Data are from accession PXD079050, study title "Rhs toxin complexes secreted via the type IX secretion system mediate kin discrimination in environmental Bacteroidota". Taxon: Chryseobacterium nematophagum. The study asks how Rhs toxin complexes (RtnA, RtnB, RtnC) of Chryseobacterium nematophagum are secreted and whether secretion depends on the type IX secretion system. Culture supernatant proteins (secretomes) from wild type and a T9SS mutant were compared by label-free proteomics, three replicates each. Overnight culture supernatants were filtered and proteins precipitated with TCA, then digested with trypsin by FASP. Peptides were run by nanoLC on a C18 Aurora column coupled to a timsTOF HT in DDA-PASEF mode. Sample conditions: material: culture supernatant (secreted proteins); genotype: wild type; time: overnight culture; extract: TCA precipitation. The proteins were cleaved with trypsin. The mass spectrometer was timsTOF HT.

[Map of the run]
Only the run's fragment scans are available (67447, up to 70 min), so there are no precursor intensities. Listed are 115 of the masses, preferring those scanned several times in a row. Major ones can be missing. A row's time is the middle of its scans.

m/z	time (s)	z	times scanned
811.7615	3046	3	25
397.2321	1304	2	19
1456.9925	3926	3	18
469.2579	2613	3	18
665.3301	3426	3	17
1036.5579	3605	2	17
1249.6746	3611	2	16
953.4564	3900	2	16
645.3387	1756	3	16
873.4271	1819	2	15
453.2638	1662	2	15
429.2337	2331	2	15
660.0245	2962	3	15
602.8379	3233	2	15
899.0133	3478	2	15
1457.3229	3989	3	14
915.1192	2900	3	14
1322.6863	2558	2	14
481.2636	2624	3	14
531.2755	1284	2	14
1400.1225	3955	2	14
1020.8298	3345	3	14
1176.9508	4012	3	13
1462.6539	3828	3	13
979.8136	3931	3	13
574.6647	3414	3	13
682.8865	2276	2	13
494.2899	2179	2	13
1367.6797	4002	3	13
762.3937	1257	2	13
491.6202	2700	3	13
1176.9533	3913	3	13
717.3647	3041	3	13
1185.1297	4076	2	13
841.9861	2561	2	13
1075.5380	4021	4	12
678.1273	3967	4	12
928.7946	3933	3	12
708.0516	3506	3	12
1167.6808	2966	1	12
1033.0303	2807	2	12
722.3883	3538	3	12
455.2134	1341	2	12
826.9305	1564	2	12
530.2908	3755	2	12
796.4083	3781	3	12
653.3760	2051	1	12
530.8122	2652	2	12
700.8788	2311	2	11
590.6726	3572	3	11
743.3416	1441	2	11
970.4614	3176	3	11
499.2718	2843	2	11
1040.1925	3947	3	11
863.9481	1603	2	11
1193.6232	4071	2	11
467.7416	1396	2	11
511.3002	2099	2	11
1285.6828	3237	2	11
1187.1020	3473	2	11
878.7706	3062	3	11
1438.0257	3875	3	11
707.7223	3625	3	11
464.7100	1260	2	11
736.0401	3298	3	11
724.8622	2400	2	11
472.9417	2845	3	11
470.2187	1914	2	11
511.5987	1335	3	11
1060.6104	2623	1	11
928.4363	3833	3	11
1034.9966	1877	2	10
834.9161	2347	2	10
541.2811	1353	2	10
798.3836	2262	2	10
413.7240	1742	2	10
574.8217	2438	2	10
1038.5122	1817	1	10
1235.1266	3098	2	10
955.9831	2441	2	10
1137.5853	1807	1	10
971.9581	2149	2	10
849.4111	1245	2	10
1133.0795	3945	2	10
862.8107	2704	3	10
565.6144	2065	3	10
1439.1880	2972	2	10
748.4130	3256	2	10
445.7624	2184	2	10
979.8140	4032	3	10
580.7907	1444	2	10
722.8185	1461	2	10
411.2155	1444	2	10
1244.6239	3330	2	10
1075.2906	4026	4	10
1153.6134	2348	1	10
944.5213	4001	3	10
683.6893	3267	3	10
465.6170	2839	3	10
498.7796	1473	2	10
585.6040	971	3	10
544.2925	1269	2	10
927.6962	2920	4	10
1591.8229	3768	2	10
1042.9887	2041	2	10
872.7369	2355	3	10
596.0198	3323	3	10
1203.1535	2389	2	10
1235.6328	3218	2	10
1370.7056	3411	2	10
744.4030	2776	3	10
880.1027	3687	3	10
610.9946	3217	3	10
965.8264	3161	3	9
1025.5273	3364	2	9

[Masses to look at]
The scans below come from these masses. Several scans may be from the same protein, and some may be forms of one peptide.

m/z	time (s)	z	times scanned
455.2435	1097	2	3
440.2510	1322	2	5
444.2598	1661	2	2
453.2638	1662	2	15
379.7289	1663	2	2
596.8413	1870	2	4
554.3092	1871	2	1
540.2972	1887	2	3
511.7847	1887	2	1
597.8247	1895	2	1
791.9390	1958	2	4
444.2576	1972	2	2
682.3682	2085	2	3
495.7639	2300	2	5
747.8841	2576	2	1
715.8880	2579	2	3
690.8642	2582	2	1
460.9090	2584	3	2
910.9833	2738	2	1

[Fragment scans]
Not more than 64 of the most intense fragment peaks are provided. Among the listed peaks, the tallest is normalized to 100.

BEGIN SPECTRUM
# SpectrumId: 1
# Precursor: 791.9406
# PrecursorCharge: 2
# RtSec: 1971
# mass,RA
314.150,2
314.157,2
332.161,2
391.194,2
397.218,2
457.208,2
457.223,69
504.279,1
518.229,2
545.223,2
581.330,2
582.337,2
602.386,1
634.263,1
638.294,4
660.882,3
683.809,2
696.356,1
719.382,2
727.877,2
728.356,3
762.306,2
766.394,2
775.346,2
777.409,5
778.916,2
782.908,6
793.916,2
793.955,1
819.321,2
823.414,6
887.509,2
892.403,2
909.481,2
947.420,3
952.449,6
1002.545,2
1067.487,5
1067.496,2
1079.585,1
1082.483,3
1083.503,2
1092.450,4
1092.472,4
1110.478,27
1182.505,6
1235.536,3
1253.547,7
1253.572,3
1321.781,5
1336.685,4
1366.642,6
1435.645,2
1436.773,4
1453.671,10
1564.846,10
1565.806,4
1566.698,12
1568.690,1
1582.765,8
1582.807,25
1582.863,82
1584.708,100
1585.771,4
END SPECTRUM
Possible peptides:
1. FDKLGLGRDGYLTK	highly likely, 90%
Fragment annotation: 391.194 b3; 504.279 b4; 581.330 y5; 660.882 y12²⁺; 696.356 y6; 887.509 b8; 909.481 y8; 1002.545 b9; 1079.585 y10; 1436.773 b13; 1582.863 parent

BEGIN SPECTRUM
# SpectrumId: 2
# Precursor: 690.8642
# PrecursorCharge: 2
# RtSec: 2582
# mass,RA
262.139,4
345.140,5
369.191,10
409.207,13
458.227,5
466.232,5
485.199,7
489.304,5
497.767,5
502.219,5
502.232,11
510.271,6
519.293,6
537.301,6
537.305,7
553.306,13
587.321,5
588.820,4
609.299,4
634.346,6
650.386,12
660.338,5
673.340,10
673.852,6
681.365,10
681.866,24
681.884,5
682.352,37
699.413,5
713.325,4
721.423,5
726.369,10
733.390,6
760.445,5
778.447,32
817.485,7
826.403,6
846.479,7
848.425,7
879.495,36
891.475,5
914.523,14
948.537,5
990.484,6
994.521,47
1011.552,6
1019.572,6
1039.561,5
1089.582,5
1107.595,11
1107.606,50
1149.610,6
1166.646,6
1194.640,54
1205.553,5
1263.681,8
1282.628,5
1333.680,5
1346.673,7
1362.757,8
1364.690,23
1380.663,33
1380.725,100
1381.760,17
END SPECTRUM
Possible peptides:
1. WSIDTGALKFDK	almost certain, 99%
Fragment annotation: 262.139 y2; 345.140 internal DTGA; 369.191 b3-H2O; 409.207 y3; 497.767 y9²⁺; 502.232 b4; 519.293 y4-H2O; 537.305 y4; 588.820 y11-H2O²⁺; 609.299 b11-NH3²⁺; 650.386 y5; 681.866 parent-H2O²⁺; 682.352 parent-NH3²⁺; 713.325 b7-H2O; 721.423 y6; 760.445 y7-H2O; 778.447 y7; 826.403 b8-H2O; 879.495 y8; 994.521 y9; 1089.582 y10-H2O; 1107.606 y10; 1194.640 y11; 1380.725 parent

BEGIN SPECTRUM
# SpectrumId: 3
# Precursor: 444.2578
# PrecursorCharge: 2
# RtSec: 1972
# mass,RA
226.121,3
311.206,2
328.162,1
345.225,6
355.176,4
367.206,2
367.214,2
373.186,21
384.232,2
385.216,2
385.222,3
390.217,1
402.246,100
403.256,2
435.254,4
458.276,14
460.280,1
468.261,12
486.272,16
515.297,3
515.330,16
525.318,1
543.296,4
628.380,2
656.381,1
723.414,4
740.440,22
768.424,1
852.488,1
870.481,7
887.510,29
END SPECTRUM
Possible peptides:
1. FD[Dehydrated]KLGLGR	more likely than not, 75%
2. something unlisted	less likely, 25%
Fragment annotation: 345.225 y3; 355.176 b3-H2O; 373.186 b3; 385.222 y4-NH3; 402.246 y4; 435.254 parent-H2O²⁺; 458.276 a4; 468.261 b4-H2O; 486.272 b4; 515.297 a5; 515.330 y5; 543.296 b5; 628.380 a6; 656.381 b6; 723.414 y7-NH3; 740.440 y7; 887.510 parent

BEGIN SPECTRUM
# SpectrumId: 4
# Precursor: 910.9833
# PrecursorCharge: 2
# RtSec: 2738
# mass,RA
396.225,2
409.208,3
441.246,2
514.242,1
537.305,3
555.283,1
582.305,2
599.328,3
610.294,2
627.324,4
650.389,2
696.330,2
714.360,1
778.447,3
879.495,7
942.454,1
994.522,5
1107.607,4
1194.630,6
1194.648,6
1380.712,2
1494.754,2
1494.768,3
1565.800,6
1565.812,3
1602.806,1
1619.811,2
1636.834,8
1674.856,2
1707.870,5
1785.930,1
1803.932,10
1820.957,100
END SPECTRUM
Against scan 2, this peptide measures about 440.24 Da heavier. Recurring here: that scan's y3, y4, y5, y7, y8, y9, y10 and y11.
Possible peptides:
1. IAAANWSIDTGALKFDK	almost certain, 99%
Fragment annotation: 409.208 y3; 441.246 b5; 537.305 y4; 599.328 a6; 610.294 b6-NH3; 627.324 b6; 650.389 y5; 714.360 b7; 778.447 y7; 879.495 y8; 994.522 y9; 1107.607 y10; 1194.630 y11; 1380.712 y12; 1494.754 y13; 1565.800 y14; 1619.811 y15-NH3; 1636.834 y15; 1674.856 b16; 1707.870 y16; 1820.957 parent

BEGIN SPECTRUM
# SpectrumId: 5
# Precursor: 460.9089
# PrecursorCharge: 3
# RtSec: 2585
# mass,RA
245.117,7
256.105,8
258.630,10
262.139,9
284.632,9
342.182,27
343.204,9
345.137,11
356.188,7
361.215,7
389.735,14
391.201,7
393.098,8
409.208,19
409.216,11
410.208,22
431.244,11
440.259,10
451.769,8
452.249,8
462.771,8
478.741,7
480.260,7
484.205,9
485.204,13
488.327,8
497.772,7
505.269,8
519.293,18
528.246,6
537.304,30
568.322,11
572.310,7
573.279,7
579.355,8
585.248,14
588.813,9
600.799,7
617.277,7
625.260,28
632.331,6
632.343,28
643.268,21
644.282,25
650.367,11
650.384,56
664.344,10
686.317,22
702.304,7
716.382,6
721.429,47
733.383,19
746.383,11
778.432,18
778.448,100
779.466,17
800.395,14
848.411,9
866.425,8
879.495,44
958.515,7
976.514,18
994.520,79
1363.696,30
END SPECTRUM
The same neutral mass as scan 2, in a different charge state and at about the same time. Recurring here: that scan's y3, y4, y5, y6, y7, y8, y9 and y9²⁺.
Possible peptides:
1. WSIDTGALKFDK	almost certain, 99%
Fragment annotation: 245.117 y2-NH3; 256.105 b2-H2O; 262.139 y2; 361.215 y6²⁺; 391.201 y3-H2O; 409.208 y3; 431.244 y8-H2O²⁺; 440.259 y8²⁺; 497.772 y9²⁺; 519.293 y4-H2O; 537.304 y4; 588.813 y11-H2O²⁺; 650.384 y5; 721.429 y6; 778.448 y7; 879.495 y8; 976.514 y9-H2O; 994.520 y9

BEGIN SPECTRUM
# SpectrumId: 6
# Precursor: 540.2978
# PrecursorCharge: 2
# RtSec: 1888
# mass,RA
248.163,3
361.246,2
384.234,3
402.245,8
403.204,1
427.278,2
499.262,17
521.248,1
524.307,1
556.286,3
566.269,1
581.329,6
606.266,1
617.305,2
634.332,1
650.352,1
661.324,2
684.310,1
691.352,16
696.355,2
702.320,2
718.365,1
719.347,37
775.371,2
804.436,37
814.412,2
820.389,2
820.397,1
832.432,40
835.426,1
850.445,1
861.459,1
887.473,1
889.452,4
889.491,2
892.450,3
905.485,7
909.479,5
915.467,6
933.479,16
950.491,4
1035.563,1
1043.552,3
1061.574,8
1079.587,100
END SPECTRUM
Relative to scan 1, this peptide measures about 503.29 Da lighter. Shared peaks include scan 1's y5, y6 and y8. Moved by the same mass: that scan's b8 to 384.234 (b4 here), b9 to 499.262 (b5 here), b13 to 933.479 (b9 here).
Possible peptides:
1. GLGRDGYLTK	almost certain, 99%
Fragment annotation: 248.163 y2; 361.246 y3; 384.234 b4; 499.262 b5; 524.307 y4; 556.286 b6; 581.329 y5; 691.352 a7; 696.355 y6; 702.320 b7-NH3; 719.347 b7; 804.436 a8; 832.432 b8; 835.426 y7-NH3; 892.450 y8-NH3; 905.485 a9; 909.479 y8; 915.467 b9-H2O; 933.479 b9; 1079.587 parent

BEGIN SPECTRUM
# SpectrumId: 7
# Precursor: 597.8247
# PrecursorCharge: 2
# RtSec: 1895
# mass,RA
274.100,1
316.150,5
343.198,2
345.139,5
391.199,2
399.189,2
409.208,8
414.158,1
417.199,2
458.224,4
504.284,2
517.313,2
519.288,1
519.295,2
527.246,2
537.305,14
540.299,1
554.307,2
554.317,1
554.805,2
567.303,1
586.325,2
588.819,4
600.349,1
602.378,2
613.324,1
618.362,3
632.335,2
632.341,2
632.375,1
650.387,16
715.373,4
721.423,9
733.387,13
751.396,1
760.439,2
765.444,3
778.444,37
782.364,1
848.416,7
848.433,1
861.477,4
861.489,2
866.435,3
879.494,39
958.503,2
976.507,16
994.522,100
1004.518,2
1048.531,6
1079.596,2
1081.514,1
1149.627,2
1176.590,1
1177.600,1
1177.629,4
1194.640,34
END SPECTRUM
Against scan 5, the neutral mass is about 186.07 Da lighter. Shared peaks include that scan's y3, y4, y5, y6, y7, y8 and y9.
Possible peptides:
1. SIDTGALKFDK	almost certain, 99%
Fragment annotation: 316.150 b3; 343.198 internal TGAL; 345.139 internal DTGA; 391.199 y3-H2O; 399.189 b4-H2O; 409.208 y3; 417.199 b4; 504.284 internal LKFD; 519.295 y4-H2O; 527.246 b6-H2O; 537.305 y4; 554.307 y10²⁺; 554.805 y10²⁺+i; 588.819 parent-H2O²⁺; 632.375 y5-H2O; 650.387 y5; 721.423 y6; 760.439 y7-H2O; 778.444 y7; 861.477 y8-H2O; 879.494 y8; 976.507 y9-H2O; 994.522 y9; 1048.531 b10; 1194.640 parent

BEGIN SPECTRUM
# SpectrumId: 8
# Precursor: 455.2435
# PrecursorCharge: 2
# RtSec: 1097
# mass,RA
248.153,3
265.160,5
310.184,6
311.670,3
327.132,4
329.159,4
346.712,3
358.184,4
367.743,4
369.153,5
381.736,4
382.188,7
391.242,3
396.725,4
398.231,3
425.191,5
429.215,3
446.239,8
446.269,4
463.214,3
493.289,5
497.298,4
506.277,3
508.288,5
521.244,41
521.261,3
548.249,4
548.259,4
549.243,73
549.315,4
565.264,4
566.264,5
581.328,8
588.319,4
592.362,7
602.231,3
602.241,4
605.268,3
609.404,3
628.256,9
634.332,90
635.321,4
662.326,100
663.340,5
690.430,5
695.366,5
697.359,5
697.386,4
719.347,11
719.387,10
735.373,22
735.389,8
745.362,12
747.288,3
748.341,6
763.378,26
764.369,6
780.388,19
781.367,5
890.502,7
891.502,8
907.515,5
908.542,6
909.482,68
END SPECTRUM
Against scan 6, this peptide measures about 170.11 Da lighter. Shared peaks include scan 6's y5. Shifted by that mass: that scan's b5 to 329.159 (b3 here), b7 to 549.243 (b5 here), b8 to 662.326 (b6 here), b9 to 763.378 (b7 here).
Possible peptides:
1. GRDGYLTK	highly likely, 85%
2. something unlisted	less likely, 15%
Fragment annotation: 329.159 b3; 369.153 b4-NH3; 382.188 b7²⁺; 446.239 parent-H2O²⁺; 521.244 a5; 549.243 b5; 581.328 y5; 634.332 a6; 662.326 b6; 745.362 b7-H2O; 763.378 b7; 909.482 parent

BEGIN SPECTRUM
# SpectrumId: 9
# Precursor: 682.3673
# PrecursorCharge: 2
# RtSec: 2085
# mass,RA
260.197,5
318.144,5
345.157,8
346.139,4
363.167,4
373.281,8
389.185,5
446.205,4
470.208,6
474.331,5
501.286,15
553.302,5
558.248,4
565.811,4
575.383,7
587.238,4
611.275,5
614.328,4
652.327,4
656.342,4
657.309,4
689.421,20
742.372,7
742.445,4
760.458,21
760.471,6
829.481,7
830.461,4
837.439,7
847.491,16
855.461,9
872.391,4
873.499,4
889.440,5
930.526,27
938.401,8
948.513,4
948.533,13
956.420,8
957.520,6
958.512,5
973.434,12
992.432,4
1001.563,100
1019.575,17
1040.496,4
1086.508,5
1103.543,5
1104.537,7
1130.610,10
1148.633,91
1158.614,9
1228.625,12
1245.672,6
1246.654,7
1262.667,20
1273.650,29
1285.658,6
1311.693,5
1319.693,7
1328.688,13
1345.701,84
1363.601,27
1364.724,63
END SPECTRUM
Possible peptides:
1. TNFAT[Dehydrated]SANTTLLK	highly likely, 85%
2. something unlisted	less likely, 15%
Fragment annotation: 260.197 y2; 345.157 b3-H2O; 346.139 b3-NH3; 363.167 b3; 373.281 y3; 389.185 internal FAT[Dehydrated]S; 474.331 y4; 501.286 y10²⁺; 565.811 y11-H2O²⁺; 575.383 y5; 689.421 y6; 742.445 y7-H2O; 760.458 y7; 829.481 y8-H2O; 830.461 y8-NH3; 847.491 y8; 872.391 b9-H2O; 930.526 y9; 973.434 b10-H2O; 1001.563 y10; 1104.537 b11; 1148.633 y11; 1262.667 y12

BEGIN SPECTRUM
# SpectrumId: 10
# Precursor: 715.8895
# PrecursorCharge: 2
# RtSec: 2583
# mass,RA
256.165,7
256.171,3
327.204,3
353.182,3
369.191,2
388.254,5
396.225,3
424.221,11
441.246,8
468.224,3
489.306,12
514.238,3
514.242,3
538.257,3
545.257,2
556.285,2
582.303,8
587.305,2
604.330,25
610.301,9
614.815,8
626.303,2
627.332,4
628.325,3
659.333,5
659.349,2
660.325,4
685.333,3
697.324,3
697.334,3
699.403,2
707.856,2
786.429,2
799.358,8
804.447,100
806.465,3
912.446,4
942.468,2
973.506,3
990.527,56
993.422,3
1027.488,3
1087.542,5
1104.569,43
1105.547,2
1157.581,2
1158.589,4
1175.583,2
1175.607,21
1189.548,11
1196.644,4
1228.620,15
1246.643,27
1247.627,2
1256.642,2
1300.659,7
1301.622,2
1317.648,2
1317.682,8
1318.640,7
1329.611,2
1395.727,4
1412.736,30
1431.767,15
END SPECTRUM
Against scan 4, this peptide measures about 390.19 Da lighter. Shared peaks include that scan's b5. Moved by the same mass: that scan's y7 to 388.254 (y4 here), y8 to 489.306 (y5 here), y9 to 604.330 (y6 here), y11 to 804.447 (y8 here), y12 to 990.527 (y9 here).
Possible peptides:
1. IAAANWSIDTGALK	almost certain, 99%
Fragment annotation: 256.165 b3; 327.204 b4; 388.254 y4; 424.221 b5-NH3; 441.246 b5; 489.306 y5; 587.305 y6-NH3; 604.330 y6; 610.301 b6-NH3; 614.815 y12-H2O²⁺; 659.349 y13²⁺; 697.334 b7-NH3; 699.403 y7-H2O; 786.429 y8-H2O; 804.447 y8; 942.468 b9; 973.506 y9-NH3; 990.527 y9; 1087.542 y10-NH3; 1104.569 y10; 1158.589 y11-NH3; 1175.607 y11; 1246.643 y12; 1300.659 y13-NH3; 1317.682 y13

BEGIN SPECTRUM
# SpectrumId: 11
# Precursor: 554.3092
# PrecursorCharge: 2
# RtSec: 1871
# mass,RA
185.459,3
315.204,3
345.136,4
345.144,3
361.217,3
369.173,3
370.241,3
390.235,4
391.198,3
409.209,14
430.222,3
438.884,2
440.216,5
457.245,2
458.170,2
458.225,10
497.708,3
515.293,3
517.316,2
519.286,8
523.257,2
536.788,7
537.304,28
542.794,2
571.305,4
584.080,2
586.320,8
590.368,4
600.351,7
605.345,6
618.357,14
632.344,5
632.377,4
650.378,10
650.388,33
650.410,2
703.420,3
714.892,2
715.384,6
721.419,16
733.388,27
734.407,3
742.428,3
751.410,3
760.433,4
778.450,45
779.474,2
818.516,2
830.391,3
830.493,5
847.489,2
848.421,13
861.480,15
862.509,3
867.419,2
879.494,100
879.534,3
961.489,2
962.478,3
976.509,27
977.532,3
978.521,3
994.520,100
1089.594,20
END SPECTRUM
Against scan 7, this peptide measures about 87.03 Da lighter. Recurring here: scan 7's y3, y4, y5, y6, y7, y8 and y9. Moved by the same mass: that scan's b10 to 961.489 (b9 here).
Possible peptides:
1. IDTGALKFDK	almost certain, 99%
Fragment annotation: 361.217 y6²⁺; 369.173 b4-H2O; 391.198 y3-H2O; 409.209 y3; 440.216 b5-H2O; 458.225 b5; 519.286 y4-H2O; 537.304 y4; 571.305 b6; 632.377 y5-H2O; 650.388 y5; 703.420 y6-H2O; 721.419 y6; 760.433 y7-H2O; 778.450 y7; 861.480 y8-H2O; 879.494 y8; 961.489 b9; 976.509 y9-H2O; 994.520 y9

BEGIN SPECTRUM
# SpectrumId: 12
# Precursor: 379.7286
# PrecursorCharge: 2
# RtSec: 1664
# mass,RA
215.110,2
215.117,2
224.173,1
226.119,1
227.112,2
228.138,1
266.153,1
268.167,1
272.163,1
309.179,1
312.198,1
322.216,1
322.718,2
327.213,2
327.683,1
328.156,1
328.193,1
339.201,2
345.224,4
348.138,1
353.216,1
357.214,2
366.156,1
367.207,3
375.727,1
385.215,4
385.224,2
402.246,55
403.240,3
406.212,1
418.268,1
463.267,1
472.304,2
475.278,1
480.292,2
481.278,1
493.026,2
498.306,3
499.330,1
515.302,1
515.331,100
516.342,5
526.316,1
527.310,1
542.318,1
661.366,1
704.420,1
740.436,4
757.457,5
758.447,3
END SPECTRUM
Possible peptides:
1. DKLGLGR	almost certain, 99%
Fragment annotation: 215.117 y2-NH3; 226.119 b2-H2O; 322.216 y6²⁺; 327.213 y3-H2O; 339.201 b3-H2O; 345.224 y3; 357.214 b3; 385.224 y4-NH3; 402.246 y4; 498.306 y5-NH3; 515.331 y5; 758.447 parent

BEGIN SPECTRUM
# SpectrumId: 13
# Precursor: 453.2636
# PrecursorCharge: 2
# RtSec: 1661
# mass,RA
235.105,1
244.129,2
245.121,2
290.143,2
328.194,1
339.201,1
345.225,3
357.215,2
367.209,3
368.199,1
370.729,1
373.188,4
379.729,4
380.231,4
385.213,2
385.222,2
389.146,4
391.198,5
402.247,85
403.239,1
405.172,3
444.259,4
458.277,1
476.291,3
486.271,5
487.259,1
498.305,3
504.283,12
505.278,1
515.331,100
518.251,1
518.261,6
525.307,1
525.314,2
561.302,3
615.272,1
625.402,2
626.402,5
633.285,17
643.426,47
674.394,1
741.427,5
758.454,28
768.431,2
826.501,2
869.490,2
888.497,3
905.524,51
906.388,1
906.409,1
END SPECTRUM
Against scan 12, the neutral mass is about 147.07 Da heavier. Shared peaks include scan 12's y3, y4 and y5. Shifted by that mass: that scan's b3 to 504.283 (b4 here).
Possible peptides:
1. FDKLGLGR	almost certain, 99%
Fragment annotation: 235.105 a2; 244.129 b4-NH3²⁺; 345.225 y3; 357.215 internal DKL; 370.729 y7-H2O²⁺; 373.188 b3-H2O; 379.729 y7²⁺; 385.222 y4-NH3; 391.198 b3; 402.247 y4; 444.259 parent-H2O²⁺; 476.291 a4; 486.271 b4-H2O; 487.259 b4-NH3; 498.305 y5-NH3; 504.283 b4; 515.331 y5; 561.302 b5; 626.402 y6-NH3; 643.426 y6; 674.394 b6; 741.427 y7-NH3; 758.454 y7; 905.524 parent

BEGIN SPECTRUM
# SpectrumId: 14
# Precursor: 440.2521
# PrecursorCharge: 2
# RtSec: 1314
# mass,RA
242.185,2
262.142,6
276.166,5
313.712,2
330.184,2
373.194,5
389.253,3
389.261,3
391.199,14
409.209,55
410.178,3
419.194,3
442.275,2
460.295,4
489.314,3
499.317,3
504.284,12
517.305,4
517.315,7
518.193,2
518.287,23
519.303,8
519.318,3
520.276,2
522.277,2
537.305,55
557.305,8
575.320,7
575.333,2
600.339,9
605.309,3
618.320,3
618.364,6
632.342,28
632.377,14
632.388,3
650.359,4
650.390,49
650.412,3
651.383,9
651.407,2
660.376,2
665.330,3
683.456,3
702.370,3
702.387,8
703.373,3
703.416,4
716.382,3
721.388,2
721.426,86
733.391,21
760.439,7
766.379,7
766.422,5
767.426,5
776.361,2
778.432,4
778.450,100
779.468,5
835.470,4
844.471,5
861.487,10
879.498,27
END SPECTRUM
Relative to scan 11, this peptide measures about 228.11 Da lighter. The peaks in common include that scan's y3, y4, y5, y6 and y7. Moved by the same mass: that scan's b9 to 733.391 (b7 here).
Possible peptides:
1. TGALKFDK	almost certain, 99%
Fragment annotation: 242.185 internal LK; 262.142 y2; 389.253 internal LKF; 391.199 y3-H2O; 409.209 y3; 460.295 internal ALKF; 504.284 internal LKFD; 520.276 y4-NH3; 537.305 y4; 618.364 b6; 632.377 y5-H2O; 650.390 y5; 703.416 y6-H2O; 721.426 y6; 733.391 b7; 760.439 y7-H2O; 778.450 y7; 879.498 parent

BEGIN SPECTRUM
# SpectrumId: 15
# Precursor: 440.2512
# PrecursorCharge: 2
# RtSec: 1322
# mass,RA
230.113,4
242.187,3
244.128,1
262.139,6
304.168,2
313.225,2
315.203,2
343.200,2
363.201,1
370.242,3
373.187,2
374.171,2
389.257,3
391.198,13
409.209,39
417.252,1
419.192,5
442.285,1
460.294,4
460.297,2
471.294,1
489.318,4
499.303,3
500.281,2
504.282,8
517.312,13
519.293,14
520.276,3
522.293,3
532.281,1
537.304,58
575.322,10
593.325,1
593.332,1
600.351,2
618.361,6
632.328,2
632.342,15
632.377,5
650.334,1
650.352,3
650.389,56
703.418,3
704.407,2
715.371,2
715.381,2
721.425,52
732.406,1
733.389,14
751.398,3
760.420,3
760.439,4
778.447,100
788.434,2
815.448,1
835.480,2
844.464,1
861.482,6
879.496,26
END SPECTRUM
Same precursor as scan 14 and at about the same time. The peaks in common include that scan's b6, b7, y2, y3, y4, y5, y6 and y7.
Possible peptides:
1. TGALKFDK	almost certain, 99%
Fragment annotation: 230.113 b3; 242.187 internal LK; 244.128 y2-H2O; 262.139 y2; 313.225 internal ALK; 315.203 a4; 343.200 b4; 389.257 internal LKF; 391.198 y3-H2O; 409.209 y3; 460.294 internal ALKF; 471.294 b5; 504.282 internal LKFD; 519.293 y4-H2O; 520.276 y4-NH3; 537.304 y4; 600.351 b6-H2O; 618.361 b6; 632.377 y5-H2O; 650.389 y5; 703.418 y6-H2O; 715.381 b7-H2O; 721.425 y6; 733.389 b7; 760.439 y7-H2O; 778.447 y7; 879.496 parent

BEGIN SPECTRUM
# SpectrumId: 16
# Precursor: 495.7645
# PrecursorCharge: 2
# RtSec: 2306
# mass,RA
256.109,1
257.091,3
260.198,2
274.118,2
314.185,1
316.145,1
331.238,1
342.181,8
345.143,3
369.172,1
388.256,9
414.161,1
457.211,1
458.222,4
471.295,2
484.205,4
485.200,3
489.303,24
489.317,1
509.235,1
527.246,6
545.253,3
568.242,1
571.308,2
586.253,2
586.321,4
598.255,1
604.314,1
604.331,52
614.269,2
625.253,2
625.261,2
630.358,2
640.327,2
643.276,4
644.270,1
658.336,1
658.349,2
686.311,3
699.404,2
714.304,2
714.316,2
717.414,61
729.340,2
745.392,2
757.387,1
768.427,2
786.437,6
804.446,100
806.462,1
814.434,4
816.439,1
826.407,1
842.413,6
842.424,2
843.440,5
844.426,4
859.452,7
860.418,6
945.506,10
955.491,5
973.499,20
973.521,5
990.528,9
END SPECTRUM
Compared with scan 5, this peptide measures about 390.19 Da lighter. Moved by the same mass: scan 5's y5 to 260.198 (y2 here), y6 to 331.238 (y3 here), y7 to 388.256 (y4 here), y8 to 489.303 (y5 here), y9 to 604.331 (y6 here).
Possible peptides:
1. WSIDTGALK	almost certain, 99%
Fragment annotation: 256.109 b2-H2O; 260.198 y2; 274.118 b2; 331.238 y3; 345.143 internal DTGA; 388.256 y4; 471.295 y5-H2O; 489.303 y5; 586.321 y6-H2O; 604.331 y6; 699.404 y7-H2O; 717.414 y7; 786.437 y8-H2O; 804.446 y8; 826.407 b8-H2O; 844.426 b8; 990.528 parent

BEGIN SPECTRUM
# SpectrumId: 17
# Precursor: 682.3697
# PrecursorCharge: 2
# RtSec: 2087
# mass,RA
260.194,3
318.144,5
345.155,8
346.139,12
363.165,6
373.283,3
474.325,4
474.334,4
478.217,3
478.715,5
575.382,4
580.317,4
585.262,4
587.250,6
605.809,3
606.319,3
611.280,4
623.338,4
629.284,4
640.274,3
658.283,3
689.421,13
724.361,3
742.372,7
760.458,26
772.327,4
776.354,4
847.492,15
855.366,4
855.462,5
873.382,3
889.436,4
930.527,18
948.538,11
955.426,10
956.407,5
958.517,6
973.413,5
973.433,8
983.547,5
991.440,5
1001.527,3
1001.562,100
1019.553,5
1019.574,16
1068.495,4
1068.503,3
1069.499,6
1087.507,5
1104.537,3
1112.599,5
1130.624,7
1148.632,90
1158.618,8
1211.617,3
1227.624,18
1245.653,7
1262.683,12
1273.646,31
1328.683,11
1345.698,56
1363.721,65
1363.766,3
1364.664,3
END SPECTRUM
Same precursor as scan 9 and at about the same time. Shared peaks include that scan's y5, y6, y7, y8, y9, y10, y11 and y12.
Possible peptides:
1. TNFAT[Dehydrated]SANTTLLK	highly likely, 85%
2. something unlisted	less likely, 15%
Fragment annotation: 260.194 y2; 345.155 b3-H2O; 346.139 b3-NH3; 363.165 b3; 373.283 y3; 474.325 y4; 575.382 y5; 587.250 b6-NH3; 623.338 y12-NH3²⁺; 658.283 b7-NH3; 689.421 y6; 760.458 y7; 772.327 b8-NH3; 847.492 y8; 873.382 b9-NH3; 930.527 y9; 973.433 b10-H2O; 983.547 y10-H2O; 991.440 b10; 1001.562 y10; 1087.507 b11-NH3; 1104.537 b11; 1130.624 y11-H2O; 1148.632 y11; 1245.653 y12-NH3; 1262.683 y12; 1363.721 parent

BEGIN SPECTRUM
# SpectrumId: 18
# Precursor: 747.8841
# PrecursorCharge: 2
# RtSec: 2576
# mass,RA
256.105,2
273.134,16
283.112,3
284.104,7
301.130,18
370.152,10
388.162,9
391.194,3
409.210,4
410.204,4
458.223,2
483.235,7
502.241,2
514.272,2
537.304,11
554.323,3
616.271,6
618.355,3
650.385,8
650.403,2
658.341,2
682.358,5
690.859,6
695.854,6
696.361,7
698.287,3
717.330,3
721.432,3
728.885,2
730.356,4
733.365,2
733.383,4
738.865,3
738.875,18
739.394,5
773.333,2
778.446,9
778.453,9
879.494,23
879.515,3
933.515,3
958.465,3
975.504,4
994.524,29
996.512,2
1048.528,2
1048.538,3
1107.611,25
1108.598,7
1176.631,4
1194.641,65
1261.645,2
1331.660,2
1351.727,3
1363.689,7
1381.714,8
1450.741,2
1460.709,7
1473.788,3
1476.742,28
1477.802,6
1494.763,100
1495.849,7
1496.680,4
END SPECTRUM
Compared with scan 2, the neutral mass is about 114.04 Da heavier. The peaks in common include that scan's y4, y5, y6, y7, y8, y9, y10 and y11. Moved by the same mass: scan 2's b4 to 616.271 (b5 here).
Possible peptides:
1. NWSIDTGALKFDK	almost certain, 99%
Fragment annotation: 273.134 a2; 284.104 b2-NH3; 301.130 b2; 370.152 b3-H2O; 388.162 b3; 391.194 y3-H2O; 409.210 y3; 483.235 b4-H2O; 537.304 y4; 616.271 b5; 650.385 y5; 682.358 y12-NH3²⁺; 690.859 y12²⁺; 717.330 b6; 721.432 y6; 738.875 parent-H2O²⁺; 778.446 y7; 879.494 y8; 958.465 b9; 994.524 y9; 1107.611 y10; 1176.631 y11-H2O; 1194.641 y11; 1363.689 y12-NH3; 1494.763 parent

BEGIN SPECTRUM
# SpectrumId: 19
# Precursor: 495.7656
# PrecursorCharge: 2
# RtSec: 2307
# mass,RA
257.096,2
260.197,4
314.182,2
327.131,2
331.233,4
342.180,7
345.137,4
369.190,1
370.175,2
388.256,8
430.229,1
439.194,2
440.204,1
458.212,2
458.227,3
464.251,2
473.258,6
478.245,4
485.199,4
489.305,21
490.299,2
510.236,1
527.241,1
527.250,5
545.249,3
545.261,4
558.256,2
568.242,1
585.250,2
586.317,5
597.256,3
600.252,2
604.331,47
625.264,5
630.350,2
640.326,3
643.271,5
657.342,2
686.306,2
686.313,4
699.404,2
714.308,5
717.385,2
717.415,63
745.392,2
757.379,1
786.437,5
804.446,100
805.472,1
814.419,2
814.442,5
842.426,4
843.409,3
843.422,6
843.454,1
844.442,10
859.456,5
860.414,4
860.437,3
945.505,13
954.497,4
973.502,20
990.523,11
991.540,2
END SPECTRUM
The same precursor as scan 16 and at about the same time. Recurring here: scan 16's y2, y3, y4, y5, y6, y7 and y8.
Possible peptides:
1. WSIDTGALK	almost certain, 99%
Fragment annotation: 260.197 y2; 331.233 y3; 369.190 b3-H2O; 388.256 y4; 489.305 y5; 586.317 y6-H2O; 604.331 y6; 699.404 y7-H2O; 717.415 y7; 786.437 y8-H2O; 804.446 y8; 990.523 parent

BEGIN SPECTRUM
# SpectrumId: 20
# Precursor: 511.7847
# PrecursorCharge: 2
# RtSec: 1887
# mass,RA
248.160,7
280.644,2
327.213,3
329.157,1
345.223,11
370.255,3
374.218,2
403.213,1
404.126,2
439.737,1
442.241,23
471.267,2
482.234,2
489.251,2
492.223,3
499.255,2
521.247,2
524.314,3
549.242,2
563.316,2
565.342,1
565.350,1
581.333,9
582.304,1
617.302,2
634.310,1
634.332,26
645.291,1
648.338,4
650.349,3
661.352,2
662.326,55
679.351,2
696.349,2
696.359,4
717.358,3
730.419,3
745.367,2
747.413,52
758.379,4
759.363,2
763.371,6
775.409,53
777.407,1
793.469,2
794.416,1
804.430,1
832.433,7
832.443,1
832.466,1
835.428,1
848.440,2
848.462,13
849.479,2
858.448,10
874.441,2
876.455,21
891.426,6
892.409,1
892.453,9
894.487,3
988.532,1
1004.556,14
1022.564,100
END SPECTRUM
Compared with scan 6, this peptide measures about 57.03 Da lighter. Shared peaks include that scan's y2, y4, y5 and y6. Moved by the same mass: that scan's b4 to 327.213 (b3 here), b5 to 442.241 (b4 here), b6 to 499.255 (b5 here), b7 to 662.326 (b6 here), b8 to 775.409 (b7 here).
Possible peptides:
1. LGRDGYLTK	almost certain, 99%
Fragment annotation: 248.160 y2; 327.213 b3; 329.157 internal GRD; 442.241 b4; 471.267 a5; 482.234 b5-NH3; 492.223 internal RDGY; 499.255 b5; 524.314 y4; 563.316 y5-H2O; 581.333 y5; 634.332 a6; 645.291 b6-NH3; 662.326 b6; 696.359 y6; 747.413 a7; 758.379 b7-NH3; 775.409 b7; 835.428 y7-NH3; 848.462 a8; 858.448 b8-H2O; 876.455 b8; 892.453 y8-NH3; 1022.564 parent

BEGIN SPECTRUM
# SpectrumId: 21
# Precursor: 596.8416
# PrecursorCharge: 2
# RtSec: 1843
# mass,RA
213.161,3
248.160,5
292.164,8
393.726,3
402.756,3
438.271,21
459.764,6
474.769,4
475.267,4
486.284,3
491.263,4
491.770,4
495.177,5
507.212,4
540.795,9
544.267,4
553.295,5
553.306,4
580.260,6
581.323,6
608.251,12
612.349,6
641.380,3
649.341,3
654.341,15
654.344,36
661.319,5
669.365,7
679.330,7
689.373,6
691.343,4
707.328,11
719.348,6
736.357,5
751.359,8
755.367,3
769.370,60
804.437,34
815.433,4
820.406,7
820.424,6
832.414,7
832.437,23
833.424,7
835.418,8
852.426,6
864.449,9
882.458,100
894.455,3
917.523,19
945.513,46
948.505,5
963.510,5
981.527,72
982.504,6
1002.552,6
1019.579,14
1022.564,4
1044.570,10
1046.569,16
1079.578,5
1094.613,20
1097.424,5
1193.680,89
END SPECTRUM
Against scan 6, the neutral mass is about 113.09 Da heavier. Shared peaks include that scan's y2 and y5. Moved by the same mass: scan 6's b5 to 612.349 (b6 here), b6 to 669.365 (b7 here), b7 to 832.437 (b8 here), b8 to 945.513 (b9 here), b9 to 1046.569 (b10 here).
Possible peptides:
1. LGLGRDGYLTK	almost certain, 99%
Fragment annotation: 248.160 y2; 581.323 y5; 612.349 b6; 669.365 b7; 679.330 y6-NH3; 804.437 a8; 832.437 b8; 835.418 y7-NH3; 917.523 a9; 945.513 b9; 1022.564 y9; 1046.569 b10; 1079.578 y10

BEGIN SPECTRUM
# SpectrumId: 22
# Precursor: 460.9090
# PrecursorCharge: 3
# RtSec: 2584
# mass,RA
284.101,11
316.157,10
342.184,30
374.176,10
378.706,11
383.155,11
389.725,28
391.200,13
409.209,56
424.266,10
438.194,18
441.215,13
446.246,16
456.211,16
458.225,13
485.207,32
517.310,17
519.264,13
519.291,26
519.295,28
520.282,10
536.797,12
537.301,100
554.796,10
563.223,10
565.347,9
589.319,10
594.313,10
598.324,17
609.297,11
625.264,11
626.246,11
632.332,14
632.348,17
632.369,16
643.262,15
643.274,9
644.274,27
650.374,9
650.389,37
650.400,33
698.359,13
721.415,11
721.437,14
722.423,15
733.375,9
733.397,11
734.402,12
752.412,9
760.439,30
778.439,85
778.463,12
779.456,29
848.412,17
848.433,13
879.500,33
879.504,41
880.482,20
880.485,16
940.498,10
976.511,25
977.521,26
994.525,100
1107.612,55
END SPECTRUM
The same precursor as scan 5 and at about the same time. Recurring here: that scan's y3, y4, y5, y6, y7, y8 and y9.
Possible peptides:
1. WSIDTGALKFDK	almost certain, 99%
Fragment annotation: 389.725 y7²⁺; 391.200 y3-H2O; 409.209 y3; 519.291 y4-H2O; 520.282 y4-NH3; 537.301 y4; 589.319 y11-NH3²⁺; 609.297 b11-NH3²⁺; 632.369 y5-H2O; 650.389 y5; 721.415 y6; 760.439 y7-H2O; 778.439 y7; 879.500 y8; 976.511 y9-H2O; 977.521 y9-H2O+i; 994.525 y9; 1107.612 y10

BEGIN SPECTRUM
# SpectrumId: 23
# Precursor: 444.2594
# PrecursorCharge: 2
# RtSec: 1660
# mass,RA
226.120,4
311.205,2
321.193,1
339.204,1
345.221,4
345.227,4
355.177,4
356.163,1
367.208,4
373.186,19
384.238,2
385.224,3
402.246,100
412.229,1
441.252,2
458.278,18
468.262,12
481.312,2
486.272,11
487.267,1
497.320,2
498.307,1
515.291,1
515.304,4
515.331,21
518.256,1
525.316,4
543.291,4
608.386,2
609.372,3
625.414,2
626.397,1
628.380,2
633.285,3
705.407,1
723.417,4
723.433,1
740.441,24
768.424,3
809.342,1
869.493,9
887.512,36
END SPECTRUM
Compared with scan 13, this peptide measures about 18.01 Da lighter. Shared peaks include scan 13's y3, y4 and y5. Shifted by that mass: scan 13's b3 to 373.186, b4 to 486.272, b5 to 543.291, y7 to 740.441.
Possible peptides:
1. FD[Dehydrated]KLGLGR	more likely than not, 75%
2. something unlisted	less likely, 25%
Fragment annotation: 226.120 internal D[Dehydrated]K; 339.204 internal D[Dehydrated]KL; 345.227 y3; 355.177 b3-H2O; 356.163 b3-NH3; 373.186 b3; 384.238 y4-H2O; 385.224 y4-NH3; 402.246 y4; 458.278 a4; 468.262 b4-H2O; 486.272 b4; 498.307 y5-NH3; 515.331 y5; 543.291 b5; 626.397 y6-NH3; 723.417 y7-NH3; 740.441 y7; 887.512 parent

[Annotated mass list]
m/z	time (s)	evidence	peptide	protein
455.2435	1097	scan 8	GRDGYLTK	T9SS C-terminal target domain-containing protein (A0A3M7LFJ5)
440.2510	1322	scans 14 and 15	TGALKFDK	T9SS C-terminal target domain-containing protein (A0A3M7LFJ5)
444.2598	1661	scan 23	FD[Dehydrated]KLGLGR (uncertain)	T9SS C-terminal target domain-containing protein (A0A3M7LFJ5), if the peptide is right
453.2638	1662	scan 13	FDKLGLGR	T9SS C-terminal target domain-containing protein (A0A3M7LFJ5)
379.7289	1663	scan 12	DKLGLGR	T9SS C-terminal target domain-containing protein (A0A3M7LFJ5)
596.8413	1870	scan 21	LGLGRDGYLTK	T9SS C-terminal target domain-containing protein (A0A3M7LFJ5)
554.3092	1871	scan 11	IDTGALKFDK	T9SS C-terminal target domain-containing protein (A0A3M7LFJ5)
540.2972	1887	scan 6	GLGRDGYLTK	T9SS C-terminal target domain-containing protein (A0A3M7LFJ5)
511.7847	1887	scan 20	LGRDGYLTK	T9SS C-terminal target domain-containing protein (A0A3M7LFJ5)
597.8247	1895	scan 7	SIDTGALKFDK	T9SS C-terminal target domain-containing protein (A0A3M7LFJ5)
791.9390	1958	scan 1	FDKLGLGRDGYLTK	T9SS C-terminal target domain-containing protein (A0A3M7LFJ5)
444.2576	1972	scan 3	FD[Dehydrated]KLGLGR (uncertain)	T9SS C-terminal target domain-containing protein (A0A3M7LFJ5), if the peptide is right
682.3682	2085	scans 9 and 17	TNFAT[Dehydrated]SANTTLLK	T9SS C-terminal target domain-containing protein (A0A3M7LFJ5)
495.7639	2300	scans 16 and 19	WSIDTGALK	T9SS C-terminal target domain-containing protein (A0A3M7LFJ5)
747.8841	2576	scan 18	NWSIDTGALKFDK	T9SS C-terminal target domain-containing protein (A0A3M7LFJ5)
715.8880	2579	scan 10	IAAANWSIDTGALK	T9SS C-terminal target domain-containing protein (A0A3M7LFJ5)
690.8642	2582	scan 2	WSIDTGALKFDK	T9SS C-terminal target domain-containing protein (A0A3M7LFJ5)
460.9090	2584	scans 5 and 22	WSIDTGALKFDK	T9SS C-terminal target domain-containing protein (A0A3M7LFJ5)
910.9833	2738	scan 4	IAAANWSIDTGALKFDK	T9SS C-terminal target domain-containing protein (A0A3M7LFJ5)

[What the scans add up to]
- Scans 1, 2, 4, 5, 6, 7, 8, 9, 10, 11, 12, 13, 14, 15, 16, 17, 18, 19, 20, 21 and 22: 16 peptides of T9SS C-terminal target domain-containing protein (D1632_04965, A0A3M7LFJ5). These scans cover residues 54-94 of its 806 residues. Scans 3 and 23 may belong here too.